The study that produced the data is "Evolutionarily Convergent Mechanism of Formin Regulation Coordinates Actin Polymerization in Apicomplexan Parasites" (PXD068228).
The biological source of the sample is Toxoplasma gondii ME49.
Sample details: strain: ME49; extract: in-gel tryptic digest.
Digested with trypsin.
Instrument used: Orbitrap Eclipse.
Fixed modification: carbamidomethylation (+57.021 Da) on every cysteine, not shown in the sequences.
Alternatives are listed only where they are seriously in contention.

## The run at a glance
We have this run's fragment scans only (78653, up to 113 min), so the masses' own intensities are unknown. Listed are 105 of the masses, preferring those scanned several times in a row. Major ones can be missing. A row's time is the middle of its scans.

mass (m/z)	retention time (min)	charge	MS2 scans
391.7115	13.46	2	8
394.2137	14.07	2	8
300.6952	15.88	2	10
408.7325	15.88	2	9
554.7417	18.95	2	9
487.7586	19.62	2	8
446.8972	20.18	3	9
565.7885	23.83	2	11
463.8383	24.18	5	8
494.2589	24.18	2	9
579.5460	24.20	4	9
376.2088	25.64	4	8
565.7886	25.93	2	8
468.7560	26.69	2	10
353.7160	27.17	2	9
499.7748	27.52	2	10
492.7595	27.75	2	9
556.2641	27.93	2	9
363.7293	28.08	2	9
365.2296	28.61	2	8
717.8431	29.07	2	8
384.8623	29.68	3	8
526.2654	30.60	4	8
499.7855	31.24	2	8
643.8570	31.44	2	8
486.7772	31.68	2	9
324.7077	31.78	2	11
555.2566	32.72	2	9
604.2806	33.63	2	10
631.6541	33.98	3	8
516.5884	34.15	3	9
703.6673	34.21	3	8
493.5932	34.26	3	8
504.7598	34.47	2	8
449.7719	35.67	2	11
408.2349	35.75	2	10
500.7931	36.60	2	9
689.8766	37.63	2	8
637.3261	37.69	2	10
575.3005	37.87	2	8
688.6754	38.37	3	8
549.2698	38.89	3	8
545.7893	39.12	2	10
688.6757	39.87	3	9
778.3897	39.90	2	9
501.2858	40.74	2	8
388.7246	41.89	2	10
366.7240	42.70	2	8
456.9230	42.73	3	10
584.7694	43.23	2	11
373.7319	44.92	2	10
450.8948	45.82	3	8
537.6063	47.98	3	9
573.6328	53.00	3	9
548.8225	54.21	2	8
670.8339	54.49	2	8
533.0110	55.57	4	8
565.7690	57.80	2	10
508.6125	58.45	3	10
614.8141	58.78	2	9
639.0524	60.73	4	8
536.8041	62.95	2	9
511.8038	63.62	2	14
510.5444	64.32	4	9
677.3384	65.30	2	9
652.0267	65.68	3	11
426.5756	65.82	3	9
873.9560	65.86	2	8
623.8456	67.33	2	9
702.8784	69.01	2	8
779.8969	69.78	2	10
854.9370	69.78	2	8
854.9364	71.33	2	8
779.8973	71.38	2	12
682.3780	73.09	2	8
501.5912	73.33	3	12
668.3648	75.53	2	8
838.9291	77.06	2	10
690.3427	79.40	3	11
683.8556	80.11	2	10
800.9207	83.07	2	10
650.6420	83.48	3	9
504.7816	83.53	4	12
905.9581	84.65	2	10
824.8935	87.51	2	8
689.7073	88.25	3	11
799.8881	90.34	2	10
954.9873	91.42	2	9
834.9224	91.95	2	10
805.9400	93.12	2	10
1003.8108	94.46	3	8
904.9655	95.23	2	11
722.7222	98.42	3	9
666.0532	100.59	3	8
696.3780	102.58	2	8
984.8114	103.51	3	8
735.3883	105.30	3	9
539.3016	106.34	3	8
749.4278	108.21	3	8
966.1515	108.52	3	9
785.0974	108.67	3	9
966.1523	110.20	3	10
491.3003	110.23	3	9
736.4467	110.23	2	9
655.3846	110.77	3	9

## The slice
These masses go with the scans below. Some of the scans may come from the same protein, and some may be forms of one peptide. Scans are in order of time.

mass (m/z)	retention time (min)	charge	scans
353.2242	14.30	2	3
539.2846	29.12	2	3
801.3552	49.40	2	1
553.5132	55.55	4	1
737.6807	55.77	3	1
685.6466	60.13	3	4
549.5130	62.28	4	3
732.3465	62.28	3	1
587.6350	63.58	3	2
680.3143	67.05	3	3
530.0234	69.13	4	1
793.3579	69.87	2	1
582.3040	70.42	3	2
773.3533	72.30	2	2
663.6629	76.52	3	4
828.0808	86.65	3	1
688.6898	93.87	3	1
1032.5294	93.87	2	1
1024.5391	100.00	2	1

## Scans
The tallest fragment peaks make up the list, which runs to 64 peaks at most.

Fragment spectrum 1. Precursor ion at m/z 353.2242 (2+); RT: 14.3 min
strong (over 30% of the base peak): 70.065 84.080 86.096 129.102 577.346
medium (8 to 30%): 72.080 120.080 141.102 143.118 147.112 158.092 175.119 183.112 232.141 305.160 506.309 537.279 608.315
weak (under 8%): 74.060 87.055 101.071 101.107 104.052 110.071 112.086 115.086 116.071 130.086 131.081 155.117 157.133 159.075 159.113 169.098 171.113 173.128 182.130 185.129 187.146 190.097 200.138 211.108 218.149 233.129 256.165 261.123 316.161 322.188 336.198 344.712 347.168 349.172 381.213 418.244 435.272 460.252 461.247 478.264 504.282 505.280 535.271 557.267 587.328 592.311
Fragment matches: none
Matches: none found

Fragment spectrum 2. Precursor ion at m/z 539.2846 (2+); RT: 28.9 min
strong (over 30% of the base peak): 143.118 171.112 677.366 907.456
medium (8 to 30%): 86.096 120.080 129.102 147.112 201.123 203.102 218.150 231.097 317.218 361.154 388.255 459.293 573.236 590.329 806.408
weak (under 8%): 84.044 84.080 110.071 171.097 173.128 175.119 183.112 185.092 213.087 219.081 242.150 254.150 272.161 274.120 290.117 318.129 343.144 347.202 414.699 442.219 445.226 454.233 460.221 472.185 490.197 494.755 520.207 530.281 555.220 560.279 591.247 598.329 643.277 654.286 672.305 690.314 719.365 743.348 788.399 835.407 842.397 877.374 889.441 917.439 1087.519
Fragment matches: imm E-H2O (84.04), imm K-NH3 (84.08), y1-H2O (129.10), a2 (143.12), y1 (147.11), b2 (171.11), y2-NH3 (201.12), internal TE-CO (203.10), internal TE-H2O (213.09), y2 (218.15), internal SM (219.08), internal TE (231.10), internal AAV (242.15), b3-H2O (254.15), b3 (272.16), internal MAA (274.12), internal SMA (290.12), y3 (317.22), internal TES (318.13), internal SMAA (361.15), y4 (388.26), y9-H2O^2+ (445.23), y9^2+ (454.23), y5 (459.29), y10-H2O^2+ (494.76), precursor-H2O^2+ (530.28), y6 (590.33), b7-H2O (672.31), y7 (677.37), b7 (690.31), b8-H2O (743.35), y8-H2O (788.40), y8 (806.41), y9-H2O (889.44), y9 (907.46)
Matches:
  AVTESMAAVAK [0.99]
From: Long-chain fatty acid CoA ligase, putative (TGME49_243800, S8FA45)

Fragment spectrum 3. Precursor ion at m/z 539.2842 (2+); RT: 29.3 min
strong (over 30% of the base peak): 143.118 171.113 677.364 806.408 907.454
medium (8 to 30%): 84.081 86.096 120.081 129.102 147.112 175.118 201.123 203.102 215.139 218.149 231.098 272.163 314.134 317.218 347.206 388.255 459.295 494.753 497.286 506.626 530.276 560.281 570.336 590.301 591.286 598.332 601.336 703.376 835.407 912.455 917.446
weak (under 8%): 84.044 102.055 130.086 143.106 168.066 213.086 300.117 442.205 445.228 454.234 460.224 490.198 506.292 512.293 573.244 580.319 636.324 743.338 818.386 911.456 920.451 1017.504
Same precursor as scan 2 and at about the same time. The peaks in common include that scan's y2, y3, y4, y5, y7, y8, y9 and y9^2+.
Fragment matches: imm E-H2O (84.04), imm K-NH3 (84.08), imm E (102.06), y1-H2O (129.10), y1-NH3 (130.09), a2 (143.12), y1 (147.11), b2 (171.11), y2-NH3 (201.12), internal TE-CO (203.10), internal TE-H2O (213.09), y2 (218.15), internal TE (231.10), b3 (272.16), y3 (317.22), y4 (388.26), y9-H2O^2+ (445.23), y9^2+ (454.23), y5 (459.30), precursor-H2O^2+ (530.28), y7 (677.36), b8-H2O (743.34), y8 (806.41), y9 (907.45)
Matches:
  AVTESMAAVAK [0.99]
From: Long-chain fatty acid CoA ligase, putative (TGME49_243800, S8FA45)

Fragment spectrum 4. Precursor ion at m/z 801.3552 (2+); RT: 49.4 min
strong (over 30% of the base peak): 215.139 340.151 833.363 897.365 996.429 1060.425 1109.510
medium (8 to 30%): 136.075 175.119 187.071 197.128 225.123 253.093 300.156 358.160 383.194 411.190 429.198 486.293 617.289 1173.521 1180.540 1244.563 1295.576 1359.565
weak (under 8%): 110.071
Fragment matches: imm Y (136.08), y1 (175.12), internal DA (187.07), a2 (215.14), b2-H2O (225.12), internal IDA (300.16), b3-H2O (340.15), b3 (358.16), b4-H2O (411.19), b4 (429.20), y5-CH4SO (617.29), y7-CH4SO (833.36), y7 (897.37), y8-CH4SO (996.43), y8 (1060.43), y9-CH4SO (1109.51), y9 (1173.52), y10 (1244.56), y11-CH4SO (1295.58), y11 (1359.57)
Matches:
  EIDALYSEM[Oxidation]ETER [0.99]
From: Long-chain fatty acid CoA ligase, putative (TGME49_243800, S8FA45)

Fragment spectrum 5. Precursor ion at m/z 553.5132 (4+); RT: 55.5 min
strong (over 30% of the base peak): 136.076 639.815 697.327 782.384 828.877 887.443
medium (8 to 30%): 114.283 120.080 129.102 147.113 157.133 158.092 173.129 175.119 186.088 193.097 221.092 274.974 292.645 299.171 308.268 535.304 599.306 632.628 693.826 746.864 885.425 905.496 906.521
Fragment matches: imm F (120.08), imm Y (136.08), y1-NH3 (158.09), y1 (175.12), internal AN (186.09), y12^2+ (639.82), y13^2+ (697.33), y14^2+ (746.86), y15^2+ (782.38), y17-H2O^2+ (885.43)
Matches:
  M[Oxidation]YLSHAVDGSANAAEEAFRR [0.90]
From: TB2/DP1, HVA22 family protein (TGME49_211710, A0A125YSH5)

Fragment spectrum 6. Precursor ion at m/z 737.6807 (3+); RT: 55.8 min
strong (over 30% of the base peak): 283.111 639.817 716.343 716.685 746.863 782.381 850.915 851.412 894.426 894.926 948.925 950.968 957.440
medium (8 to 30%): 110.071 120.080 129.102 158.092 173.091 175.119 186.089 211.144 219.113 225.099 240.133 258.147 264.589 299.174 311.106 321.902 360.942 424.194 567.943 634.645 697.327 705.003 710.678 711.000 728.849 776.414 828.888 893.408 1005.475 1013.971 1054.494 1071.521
Same neutral mass as scan 5, in a different charge state and at about the same time. Shared peaks include scan 5's y1, y12^2+, y13^2+, y14^2+ and y15^2+.
Fragment matches: imm H (110.07), imm F (120.08), y1-NH3 (158.09), y1 (175.12), a2 (283.11), b2 (311.11), b3 (424.19), y12^2+ (639.82), y13^2+ (697.33), y14^2+ (746.86), y15^2+ (782.38), y16^2+ (850.92), y16^2+ isotope (851.41), y17^2+ (894.43), y17^2+ isotope (894.93), y18^2+ (950.97)
Matches:
  M[Oxidation]YLSHAVDGSANAAEEAFRR [0.90]
From: TB2/DP1, HVA22 family protein (TGME49_211710, A0A125YSH5)

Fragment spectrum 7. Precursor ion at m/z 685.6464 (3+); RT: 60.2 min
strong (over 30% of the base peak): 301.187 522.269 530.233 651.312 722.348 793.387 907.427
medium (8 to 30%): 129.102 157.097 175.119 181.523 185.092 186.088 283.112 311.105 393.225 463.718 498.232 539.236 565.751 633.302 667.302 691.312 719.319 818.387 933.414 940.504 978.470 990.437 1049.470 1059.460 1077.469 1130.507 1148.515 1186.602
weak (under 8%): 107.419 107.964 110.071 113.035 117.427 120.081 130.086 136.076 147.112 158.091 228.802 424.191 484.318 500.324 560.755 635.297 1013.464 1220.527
Against scan 6, this peptide measures about 156.10 Da lighter. Recurring here: that scan's b2, b3 and y1.
Fragment matches: imm H (110.07), imm F (120.08), imm Y (136.08), y1-NH3 (158.09), y1 (175.12), internal AN (186.09), a2 (283.11), b2 (311.11), y3 (393.23), b3 (424.19), y4 (522.27), b10-H2O^2+ (530.23), b10^2+ (539.24), b11-H2O^2+ (565.75), y5-H2O (633.30), y5 (651.31), b13^2+ (667.30), b6 (719.32), y6 (722.35), y7 (793.39), b7 (818.39), y8 (907.43), b8 (933.41), y9 (978.47), b9 (990.44), b10-CH4SO (1013.46), a10 (1049.47), b10-H2O (1059.46), b10 (1077.47), b11 (1148.52), y12-NH3 (1220.53)
Matches:
  M[Oxidation]YLSHAVDGSANAAEEAFR [0.99]
From: TB2/DP1, HVA22 family protein (TGME49_211710, A0A125YSH5)

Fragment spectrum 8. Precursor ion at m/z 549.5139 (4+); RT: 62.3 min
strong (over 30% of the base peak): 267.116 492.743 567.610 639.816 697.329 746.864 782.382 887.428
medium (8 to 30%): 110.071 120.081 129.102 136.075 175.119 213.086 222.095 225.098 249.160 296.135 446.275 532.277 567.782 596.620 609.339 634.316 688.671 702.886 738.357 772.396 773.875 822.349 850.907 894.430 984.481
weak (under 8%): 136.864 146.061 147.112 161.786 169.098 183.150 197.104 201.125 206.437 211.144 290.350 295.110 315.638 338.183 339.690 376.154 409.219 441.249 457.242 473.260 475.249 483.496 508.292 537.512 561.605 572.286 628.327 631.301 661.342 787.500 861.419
Against scan 6, this peptide measures about 15.99 Da lighter. Recurring here: that scan's y1, y12^2+, y13^2+, y14^2+, y15^2+, y16^2+ and y17^2+. Shifted by that mass: that scan's b2 to 295.11.
Fragment matches: imm H (110.07), imm F (120.08), imm Y (136.08), y1 (175.12), internal SH-CO (197.10), internal LS (201.13), internal SH (225.10), a2 (267.12), b2 (295.11), internal SHA (296.14), internal LSH (338.18), y5^2+ (339.69), internal LSHA (409.22), y8^2+ (475.25), y16^3+ (567.61), y10^2+ (567.78), y17^3+ (596.62), y12-NH3^2+ (631.30), y18^3+ (634.32), y12^2+ (639.82), y5-NH3 (661.34), y19^3+ (688.67), y13^2+ (697.33), y14-NH3^2+ (738.36), y14^2+ (746.86), y15-NH3^2+ (773.88), y15^2+ (782.38), y16^2+ (850.91), y7-NH3 (861.42), y17^2+ (894.43)
Matches:
  MYLSHAVDGSANAAEEAFRR [0.99]
From: TB2/DP1, HVA22 family protein (TGME49_211710, A0A125YSH5)

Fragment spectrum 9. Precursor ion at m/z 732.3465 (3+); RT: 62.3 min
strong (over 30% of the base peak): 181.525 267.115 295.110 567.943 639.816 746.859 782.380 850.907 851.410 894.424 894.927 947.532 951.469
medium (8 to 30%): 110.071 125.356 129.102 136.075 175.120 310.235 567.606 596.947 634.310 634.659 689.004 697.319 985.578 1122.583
The same neutral mass as scan 8, at another charge and at about the same time. Recurring here: that scan's y1, y12^2+, y13^2+, y14^2+, y15^2+, y16^2+, y17^2+ and y18^3+.
Fragment matches: imm H (110.07), imm Y (136.08), y1 (175.12), a2 (267.12), b2 (295.11), y18^3+ (634.31), y12^2+ (639.82), y13^2+ (697.32), y14^2+ (746.86), y15^2+ (782.38), y16^2+ (850.91), y16^2+ isotope (851.41), y17^2+ (894.42), y17^2+ isotope (894.93)
Matches:
  MYLSHAVDGSANAAEEAFRR [0.90]
From: TB2/DP1, HVA22 family protein (TGME49_211710, A0A125YSH5)

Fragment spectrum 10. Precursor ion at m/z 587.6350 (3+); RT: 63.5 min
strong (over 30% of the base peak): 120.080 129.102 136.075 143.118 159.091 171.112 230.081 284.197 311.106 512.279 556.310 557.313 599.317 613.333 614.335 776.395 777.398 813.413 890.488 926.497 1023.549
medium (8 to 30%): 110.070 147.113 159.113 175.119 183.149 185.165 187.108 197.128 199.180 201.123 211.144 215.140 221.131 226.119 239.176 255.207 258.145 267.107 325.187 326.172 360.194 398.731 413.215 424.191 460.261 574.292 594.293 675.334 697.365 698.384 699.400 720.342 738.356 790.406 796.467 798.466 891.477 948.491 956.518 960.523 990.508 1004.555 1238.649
Fragment matches: imm H (110.07), y1-H2O (129.10), imm Y (136.08), y1 (147.11), y2-H2O (258.15), b2 (311.11), internal PLD (326.17), b3-CH4SO (360.19), y3 (413.22), b3 (424.19), y4 (512.28), y5 (599.32), y6 (698.38), b7-H2O (720.34), b7 (738.36), y15-H2O^2+ (790.41), y7 (813.41), y8 (926.50), b9 (948.49), y9 (1023.55), y12 (1238.65)
Matches:
  YM[Oxidation]LVGSAPLDVSVHEK [0.99]
From: Long-chain fatty acid CoA ligase, putative (TGME49_243800, S8FA45)

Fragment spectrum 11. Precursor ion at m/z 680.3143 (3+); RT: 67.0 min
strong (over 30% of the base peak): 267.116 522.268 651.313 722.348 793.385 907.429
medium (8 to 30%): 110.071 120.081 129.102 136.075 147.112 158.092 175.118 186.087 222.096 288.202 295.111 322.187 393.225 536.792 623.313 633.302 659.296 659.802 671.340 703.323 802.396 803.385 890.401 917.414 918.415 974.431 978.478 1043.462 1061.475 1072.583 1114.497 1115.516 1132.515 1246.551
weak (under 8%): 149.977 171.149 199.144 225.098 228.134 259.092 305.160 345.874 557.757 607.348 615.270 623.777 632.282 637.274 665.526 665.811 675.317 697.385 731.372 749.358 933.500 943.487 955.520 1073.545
Relative to scan 7, this peptide measures about 16.00 Da lighter. The peaks in common include scan 7's y1, y3, y4, y5, y6, y7, y8 and y9. Shifted by that mass: that scan's b2 to 295.11, b6 to 703.32, b7 to 802.40, b8 to 917.41, b9 to 974.43.
Fragment matches: imm H (110.07), imm F (120.08), imm Y (136.08), y1-NH3 (158.09), y1 (175.12), internal AN (186.09), internal SH (225.10), internal EE (259.09), a2 (267.12), b2 (295.11), y2-NH3 (305.16), y2 (322.19), y3 (393.23), y4 (522.27), b11-H2O^2+ (557.76), b12-NH3^2+ (615.27), b12^2+ (623.78), b5 (632.28), y5-H2O (633.30), y5 (651.31), b13^2+ (659.30), y13-H2O^2+ (659.80), b6 (703.32), y6 (722.35), y7 (793.39), b7 (802.40), y8-NH3 (890.40), y8 (907.43), b8 (917.41), b9 (974.43), y9 (978.48), b10-H2O (1043.46), b10 (1061.48), b11-H2O (1114.50), b11 (1132.52), b12 (1246.55)
Matches:
  MYLSHAVDGSANAAEEAFR [0.99]
From: TB2/DP1, HVA22 family protein (TGME49_211710, A0A125YSH5)

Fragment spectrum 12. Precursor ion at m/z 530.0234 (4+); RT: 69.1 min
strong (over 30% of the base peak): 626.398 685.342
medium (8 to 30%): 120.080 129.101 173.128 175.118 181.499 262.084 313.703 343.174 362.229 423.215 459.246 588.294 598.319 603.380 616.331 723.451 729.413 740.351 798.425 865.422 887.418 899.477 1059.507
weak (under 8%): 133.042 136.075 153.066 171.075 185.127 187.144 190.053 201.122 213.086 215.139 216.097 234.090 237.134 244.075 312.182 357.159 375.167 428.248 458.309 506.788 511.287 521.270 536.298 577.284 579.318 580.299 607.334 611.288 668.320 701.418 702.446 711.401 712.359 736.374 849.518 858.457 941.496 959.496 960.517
Fragment matches: imm F (120.08), imm C(cam) (133.04), internal SL-CO (173.13), y1 (175.12), internal LA (185.13), internal TL-CO (187.14), internal SL (201.12), internal TL (215.14), internal CT-CO (234.09), internal CT-H2O (244.08), internal CT (262.08), y2 (312.18), y5^2+ (343.17), internal CTL-H2O (357.16), internal CTL (375.17), b4 (428.25), y3 (459.25), b5-H2O (511.29), b10-NH3^2+ (521.27), y4 (588.29), b6-H2O (598.32), b6 (616.33), y5-NH3 (668.32), y5 (685.34), a7 (701.42), b7-H2O (711.40), b7 (729.41), y6 (798.43), b8 (858.46), y7 (899.48), b9-H2O (941.50), b9 (959.50), y8 (1059.51)
Matches:
  KLADTSLETVCTLPEFHR [0.99]
From: Long-chain fatty acid CoA ligase, putative (TGME49_243800, S8FA45)

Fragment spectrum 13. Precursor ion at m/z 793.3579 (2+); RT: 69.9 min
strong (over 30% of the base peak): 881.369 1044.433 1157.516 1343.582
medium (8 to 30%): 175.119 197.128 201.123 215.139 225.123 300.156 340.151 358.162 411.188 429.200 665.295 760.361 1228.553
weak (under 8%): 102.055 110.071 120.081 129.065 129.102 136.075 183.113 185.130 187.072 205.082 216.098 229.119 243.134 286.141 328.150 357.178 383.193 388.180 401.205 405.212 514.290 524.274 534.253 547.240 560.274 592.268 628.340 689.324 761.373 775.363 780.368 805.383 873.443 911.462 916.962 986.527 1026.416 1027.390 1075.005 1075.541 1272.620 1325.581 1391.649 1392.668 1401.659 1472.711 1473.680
Relative to scan 4, this peptide measures about 15.99 Da lighter. Shared peaks include that scan's b3, b4 and y1. Shifted by that mass: that scan's y7 to 881.37, y8 to 1044.43, y9 to 1157.52, y10 to 1228.55, y11 to 1343.58.
Fragment matches: a1 (102.06), imm Y (136.08), y1 (175.12), internal AL (185.13), internal DA (187.07), internal ID-CO (201.12), a2 (215.14), b2-H2O (225.12), internal ID (229.12), b2 (243.13), internal IDA (300.16), b3-H2O (340.15), b3 (358.16), y3-NH3 (388.18), a4 (401.21), y3 (405.21), b4-H2O (411.19), b4 (429.20), b5-H2O (524.27), y4 (534.25), y5 (665.30), y7 (881.37), y8-H2O (1026.42), y8 (1044.43), y9 (1157.52), y10 (1228.55), y11-H2O (1325.58), y11 (1343.58)
Matches:
  EIDALYSEMETER [0.99]
From: Long-chain fatty acid CoA ligase, putative (TGME49_243800, S8FA45)

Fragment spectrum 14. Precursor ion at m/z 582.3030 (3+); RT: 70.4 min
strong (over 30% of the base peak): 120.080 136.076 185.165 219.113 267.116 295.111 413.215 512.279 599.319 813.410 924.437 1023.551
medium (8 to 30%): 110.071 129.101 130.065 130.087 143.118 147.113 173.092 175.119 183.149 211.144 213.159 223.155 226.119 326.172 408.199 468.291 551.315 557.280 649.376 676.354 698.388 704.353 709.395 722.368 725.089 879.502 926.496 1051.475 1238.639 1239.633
Relative to scan 10, the neutral mass is about 16.00 Da lighter. Recurring here: scan 10's y3, y4, y5, y6, y7, y8, y9 and y12. Moved by the same mass: scan 10's b2 to 295.11, b3 to 408.20, b7 to 722.37.
Fragment matches: imm H (110.07), y1-H2O (129.10), y1-NH3 (130.09), imm Y (136.08), y1 (147.11), internal PL-CO (183.15), internal LV-CO (185.17), internal PL (211.14), internal LV (213.16), a2 (267.12), b2 (295.11), internal PLD (326.17), b3 (408.20), y3 (413.22), y4 (512.28), y5 (599.32), y6 (698.39), b7-H2O (704.35), b7 (722.37), y7 (813.41), y8 (926.50), y9 (1023.55), y12 (1238.64), y12 isotope (1239.63)
Matches:
  YMLVGSAPLDVSVHEK [0.99]
From: Long-chain fatty acid CoA ligase, putative (TGME49_243800, S8FA45)

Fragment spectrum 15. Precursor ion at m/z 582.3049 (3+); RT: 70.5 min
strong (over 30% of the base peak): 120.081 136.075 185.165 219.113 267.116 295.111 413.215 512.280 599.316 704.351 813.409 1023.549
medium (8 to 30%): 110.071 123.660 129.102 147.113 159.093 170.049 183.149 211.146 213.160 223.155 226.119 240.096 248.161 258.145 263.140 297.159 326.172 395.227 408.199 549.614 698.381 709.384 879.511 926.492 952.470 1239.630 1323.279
The same precursor as scan 14 and at about the same time. Recurring here: that scan's y1, y3, y4, y5, y6, y7, y8 and y9.
Fragment matches: imm H (110.07), y1-H2O (129.10), imm Y (136.08), y1 (147.11), internal PL-CO (183.15), internal LV-CO (185.17), internal PL (211.15), internal LV (213.16), y2-H2O (258.15), a2 (267.12), b2 (295.11), internal PLD (326.17), b3 (408.20), y3 (413.22), y4 (512.28), y5 (599.32), y6 (698.38), b7-H2O (704.35), y7 (813.41), y8 (926.49), y9 (1023.55)
Matches:
  YMLVGSAPLDVSVHEK [0.99]
From: Long-chain fatty acid CoA ligase, putative (TGME49_243800, S8FA45)

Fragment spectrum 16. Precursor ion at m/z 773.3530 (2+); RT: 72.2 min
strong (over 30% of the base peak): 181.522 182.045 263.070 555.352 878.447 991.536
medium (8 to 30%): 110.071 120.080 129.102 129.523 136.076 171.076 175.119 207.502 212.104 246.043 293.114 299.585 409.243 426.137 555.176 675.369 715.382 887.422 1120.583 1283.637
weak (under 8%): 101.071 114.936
Fragment matches: y1-H2O (129.10), imm Y (136.08), b2 (263.07), internal YE (293.11), internal PPTL (409.24), b3 (426.14), b4 (555.18), y5 (555.35), y6 (715.38), y7 (878.45), y8 (991.54), y9 (1120.58), y10 (1283.64)
Matches:
  DM[Oxidation]YEIYCPPTLK [0.99]
From: TB2/DP1, HVA22 family protein (TGME49_211710, A0A125YSH5)

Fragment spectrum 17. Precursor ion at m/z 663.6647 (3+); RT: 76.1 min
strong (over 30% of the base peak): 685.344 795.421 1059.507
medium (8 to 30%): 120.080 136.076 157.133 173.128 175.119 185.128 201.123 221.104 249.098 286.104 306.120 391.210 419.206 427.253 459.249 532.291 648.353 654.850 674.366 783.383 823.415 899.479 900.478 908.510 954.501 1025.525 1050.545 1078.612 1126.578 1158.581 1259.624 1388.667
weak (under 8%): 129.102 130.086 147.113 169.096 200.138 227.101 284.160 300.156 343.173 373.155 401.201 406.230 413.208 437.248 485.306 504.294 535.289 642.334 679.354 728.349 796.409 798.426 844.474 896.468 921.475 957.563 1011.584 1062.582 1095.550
Against scan 12, the neutral mass is about 128.09 Da lighter. Shared peaks include that scan's y1, y3, y5, y5^2+, y6, y7 and y8. Moved by the same mass: that scan's b4 to 300.16 (b3 here).
Fragment matches: imm F (120.08), a2 (157.13), y1 (175.12), b2 (185.13), b3 (300.16), y5^2+ (343.17), y6-NH3^2+ (391.21), b4 (401.20), y3 (459.25), y5 (685.34), y6 (798.43), y7 (899.48), y7 isotope (900.48), y8 (1059.51), y9 (1158.58), y10 (1259.62), y11 (1388.67)
Matches:
  LADTSLETVCTLPEFHR [0.99]
From: Long-chain fatty acid CoA ligase, putative (TGME49_243800, S8FA45)

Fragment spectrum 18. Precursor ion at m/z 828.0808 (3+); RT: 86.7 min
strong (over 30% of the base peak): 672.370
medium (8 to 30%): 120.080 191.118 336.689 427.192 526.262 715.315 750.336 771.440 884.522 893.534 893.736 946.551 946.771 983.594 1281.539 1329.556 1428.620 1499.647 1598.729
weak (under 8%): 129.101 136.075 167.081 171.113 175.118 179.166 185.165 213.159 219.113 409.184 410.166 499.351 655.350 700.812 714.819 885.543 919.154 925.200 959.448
Fragment matches: imm F (120.08), y1-H2O (129.10), internal VA (171.11), internal VI-CO (185.17), a2 (191.12), internal VI (213.16), b2 (219.11), y7^2+ (336.69), internal PGSNA (427.19), internal PGSNAV (526.26), y7-NH3 (655.35), y7 (672.37), b13^2+ (714.82), b13^2+ isotope (715.32), b14^2+ (750.34), y8 (771.44), y9 (884.52), y10 (983.59), b12 (1329.56), b13 (1428.62), b14 (1499.65), b15 (1598.73)
Matches:
  AFDQDGWLHSGDVAVIVPGSNAVK [0.90]
From: Long-chain fatty acid CoA ligase, putative (TGME49_243800, S8FA45)

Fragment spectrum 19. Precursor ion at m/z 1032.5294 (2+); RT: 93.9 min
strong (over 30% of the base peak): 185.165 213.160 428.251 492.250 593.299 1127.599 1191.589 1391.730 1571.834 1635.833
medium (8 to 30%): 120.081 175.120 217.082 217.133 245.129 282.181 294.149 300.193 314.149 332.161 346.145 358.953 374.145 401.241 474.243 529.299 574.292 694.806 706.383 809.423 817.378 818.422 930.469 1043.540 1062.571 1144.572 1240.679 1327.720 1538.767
Fragment matches: imm F (120.08), a2 (185.17), b2 (213.16), internal SE (217.08), internal PF-CO (217.13), internal PF (245.13), b3-H2O (282.18), y2 (294.15), b3 (300.19), internal PFS-H2O (314.15), internal PFS (332.16), internal PTM[Oxidation] (346.15), y4-CH4SO (428.25), y4-H2O (474.24), y4 (492.25), y5-CH4SO (529.30), internal PFSIE (574.29), y5 (593.30), y6 (706.38), y14-H2O^2+ (809.42), y14^2+ (818.42), y10-CH4SO (1127.60), y10 (1191.59), y11-CH4SO (1240.68), y12-CH4SO (1327.72), y13 (1538.77), y14-CH4SO (1571.83), y14 (1635.83)
Matches:
  LVSEPFSIENELLTPTM[Oxidation]K [0.99]
From: Long-chain fatty acid CoA ligase, putative (TGME49_243800, S8FA45)

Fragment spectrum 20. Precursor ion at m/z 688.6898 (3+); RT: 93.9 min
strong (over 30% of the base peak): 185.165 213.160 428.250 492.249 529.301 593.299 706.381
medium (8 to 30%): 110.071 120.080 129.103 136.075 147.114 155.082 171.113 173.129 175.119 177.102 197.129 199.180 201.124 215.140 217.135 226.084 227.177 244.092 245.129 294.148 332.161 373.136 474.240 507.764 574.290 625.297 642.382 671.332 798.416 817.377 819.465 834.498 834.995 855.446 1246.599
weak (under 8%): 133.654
Same neutral mass as scan 19, in a different charge state and at about the same time. The peaks in common include that scan's b2, y2, y4, y5 and y6.
Fragment matches: imm F (120.08), y1-H2O (129.10), y1 (147.11), internal SI-CO (173.13), a2 (185.17), internal LT-H2O (197.13), internal LL-CO (199.18), internal SI (201.12), b2 (213.16), internal LT (215.14), internal PF-CO (217.14), internal EN-H2O (226.08), internal LL (227.18), internal EN (244.09), internal PF (245.13), y2 (294.15), internal PFS (332.16), internal ENE (373.14), y4-CH4SO (428.25), y4-H2O (474.24), y4 (492.25), y5-CH4SO (529.30), internal PFSIE (574.29), y5 (593.30), y6-CH4SO (642.38), y6 (706.38), y7 (819.47)
Matches:
  LVSEPFSIENELLTPTM[Oxidation]K [0.90]
From: Long-chain fatty acid CoA ligase, putative (TGME49_243800, S8FA45)

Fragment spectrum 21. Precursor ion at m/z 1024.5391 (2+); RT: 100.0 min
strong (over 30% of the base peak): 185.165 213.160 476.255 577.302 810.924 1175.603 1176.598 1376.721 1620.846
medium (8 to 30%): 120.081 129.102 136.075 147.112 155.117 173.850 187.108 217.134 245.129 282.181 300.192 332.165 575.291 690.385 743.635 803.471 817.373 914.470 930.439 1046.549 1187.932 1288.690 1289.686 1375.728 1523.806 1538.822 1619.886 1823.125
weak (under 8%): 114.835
Against scan 19, this peptide measures about 15.98 Da lighter. Shared peaks include scan 19's b2 and b3. Shifted by that mass: scan 19's y10 to 1175.60.
Fragment matches: imm F (120.08), y1-H2O (129.10), y1 (147.11), a2 (185.17), internal VS (187.11), b2 (213.16), internal PF-CO (217.13), internal PF (245.13), b3-H2O (282.18), b3 (300.19), y4 (476.26), y5 (577.30), y6 (690.39), y7 (803.47), y9 (1046.55), y10 (1175.60), y10 isotope (1176.60), y11 (1288.69), y11 isotope (1289.69), y12 (1375.73), y12 isotope (1376.72)
Matches:
  LVSEPFSIENELLTPTMK [0.99]
From: Long-chain fatty acid CoA ligase, putative (TGME49_243800, S8FA45)

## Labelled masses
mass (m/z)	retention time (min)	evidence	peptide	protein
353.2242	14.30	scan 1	no label	-
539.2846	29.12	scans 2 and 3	AVTESMAAVAK	Long-chain fatty acid CoA ligase, putative (S8FA45)
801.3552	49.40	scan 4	EIDALYSEM[Oxidation]ETER	Long-chain fatty acid CoA ligase, putative (S8FA45)
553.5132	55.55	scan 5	M[Oxidation]YLSHAVDGSANAAEEAFRR	TB2/DP1, HVA22 family protein (A0A125YSH5)
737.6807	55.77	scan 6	M[Oxidation]YLSHAVDGSANAAEEAFRR	TB2/DP1, HVA22 family protein (A0A125YSH5)
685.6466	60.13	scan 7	M[Oxidation]YLSHAVDGSANAAEEAFR	TB2/DP1, HVA22 family protein (A0A125YSH5)
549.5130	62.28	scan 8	MYLSHAVDGSANAAEEAFRR	TB2/DP1, HVA22 family protein (A0A125YSH5)
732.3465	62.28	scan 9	MYLSHAVDGSANAAEEAFRR	TB2/DP1, HVA22 family protein (A0A125YSH5)
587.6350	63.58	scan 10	YM[Oxidation]LVGSAPLDVSVHEK	Long-chain fatty acid CoA ligase, putative (S8FA45)
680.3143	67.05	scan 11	MYLSHAVDGSANAAEEAFR	TB2/DP1, HVA22 family protein (A0A125YSH5)
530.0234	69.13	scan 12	KLADTSLETVCTLPEFHR	Long-chain fatty acid CoA ligase, putative (S8FA45)
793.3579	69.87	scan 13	EIDALYSEMETER	Long-chain fatty acid CoA ligase, putative (S8FA45)
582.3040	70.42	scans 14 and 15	YMLVGSAPLDVSVHEK	Long-chain fatty acid CoA ligase, putative (S8FA45)
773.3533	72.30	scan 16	DM[Oxidation]YEIYCPPTLK	TB2/DP1, HVA22 family protein (A0A125YSH5)
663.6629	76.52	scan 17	LADTSLETVCTLPEFHR	Long-chain fatty acid CoA ligase, putative (S8FA45)
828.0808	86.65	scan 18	AFDQDGWLHSGDVAVIVPGSNAVK	Long-chain fatty acid CoA ligase, putative (S8FA45)
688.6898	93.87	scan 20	LVSEPFSIENELLTPTM[Oxidation]K	Long-chain fatty acid CoA ligase, putative (S8FA45)
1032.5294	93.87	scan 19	LVSEPFSIENELLTPTM[Oxidation]K	Long-chain fatty acid CoA ligase, putative (S8FA45)
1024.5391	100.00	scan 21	LVSEPFSIENELLTPTMK	Long-chain fatty acid CoA ligase, putative (S8FA45)

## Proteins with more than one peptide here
- Scans 2, 3, 4, 10, 12, 13, 14, 15, 17, 18, 19, 20 and 21: 7 peptides of Long-chain fatty acid CoA ligase, putative (TGME49_243800, S8FA45). These scans cover residues 477-492, 581-604, 669-697, 712-729 and 742-754 of its 758 residues.
- Scans 5, 6, 7, 8, 9, 11 and 16: 3 peptides of TB2/DP1, HVA22 family protein (TGME49_211710, A0A125YSH5). These scans cover residues 121-152 of its 168 residues.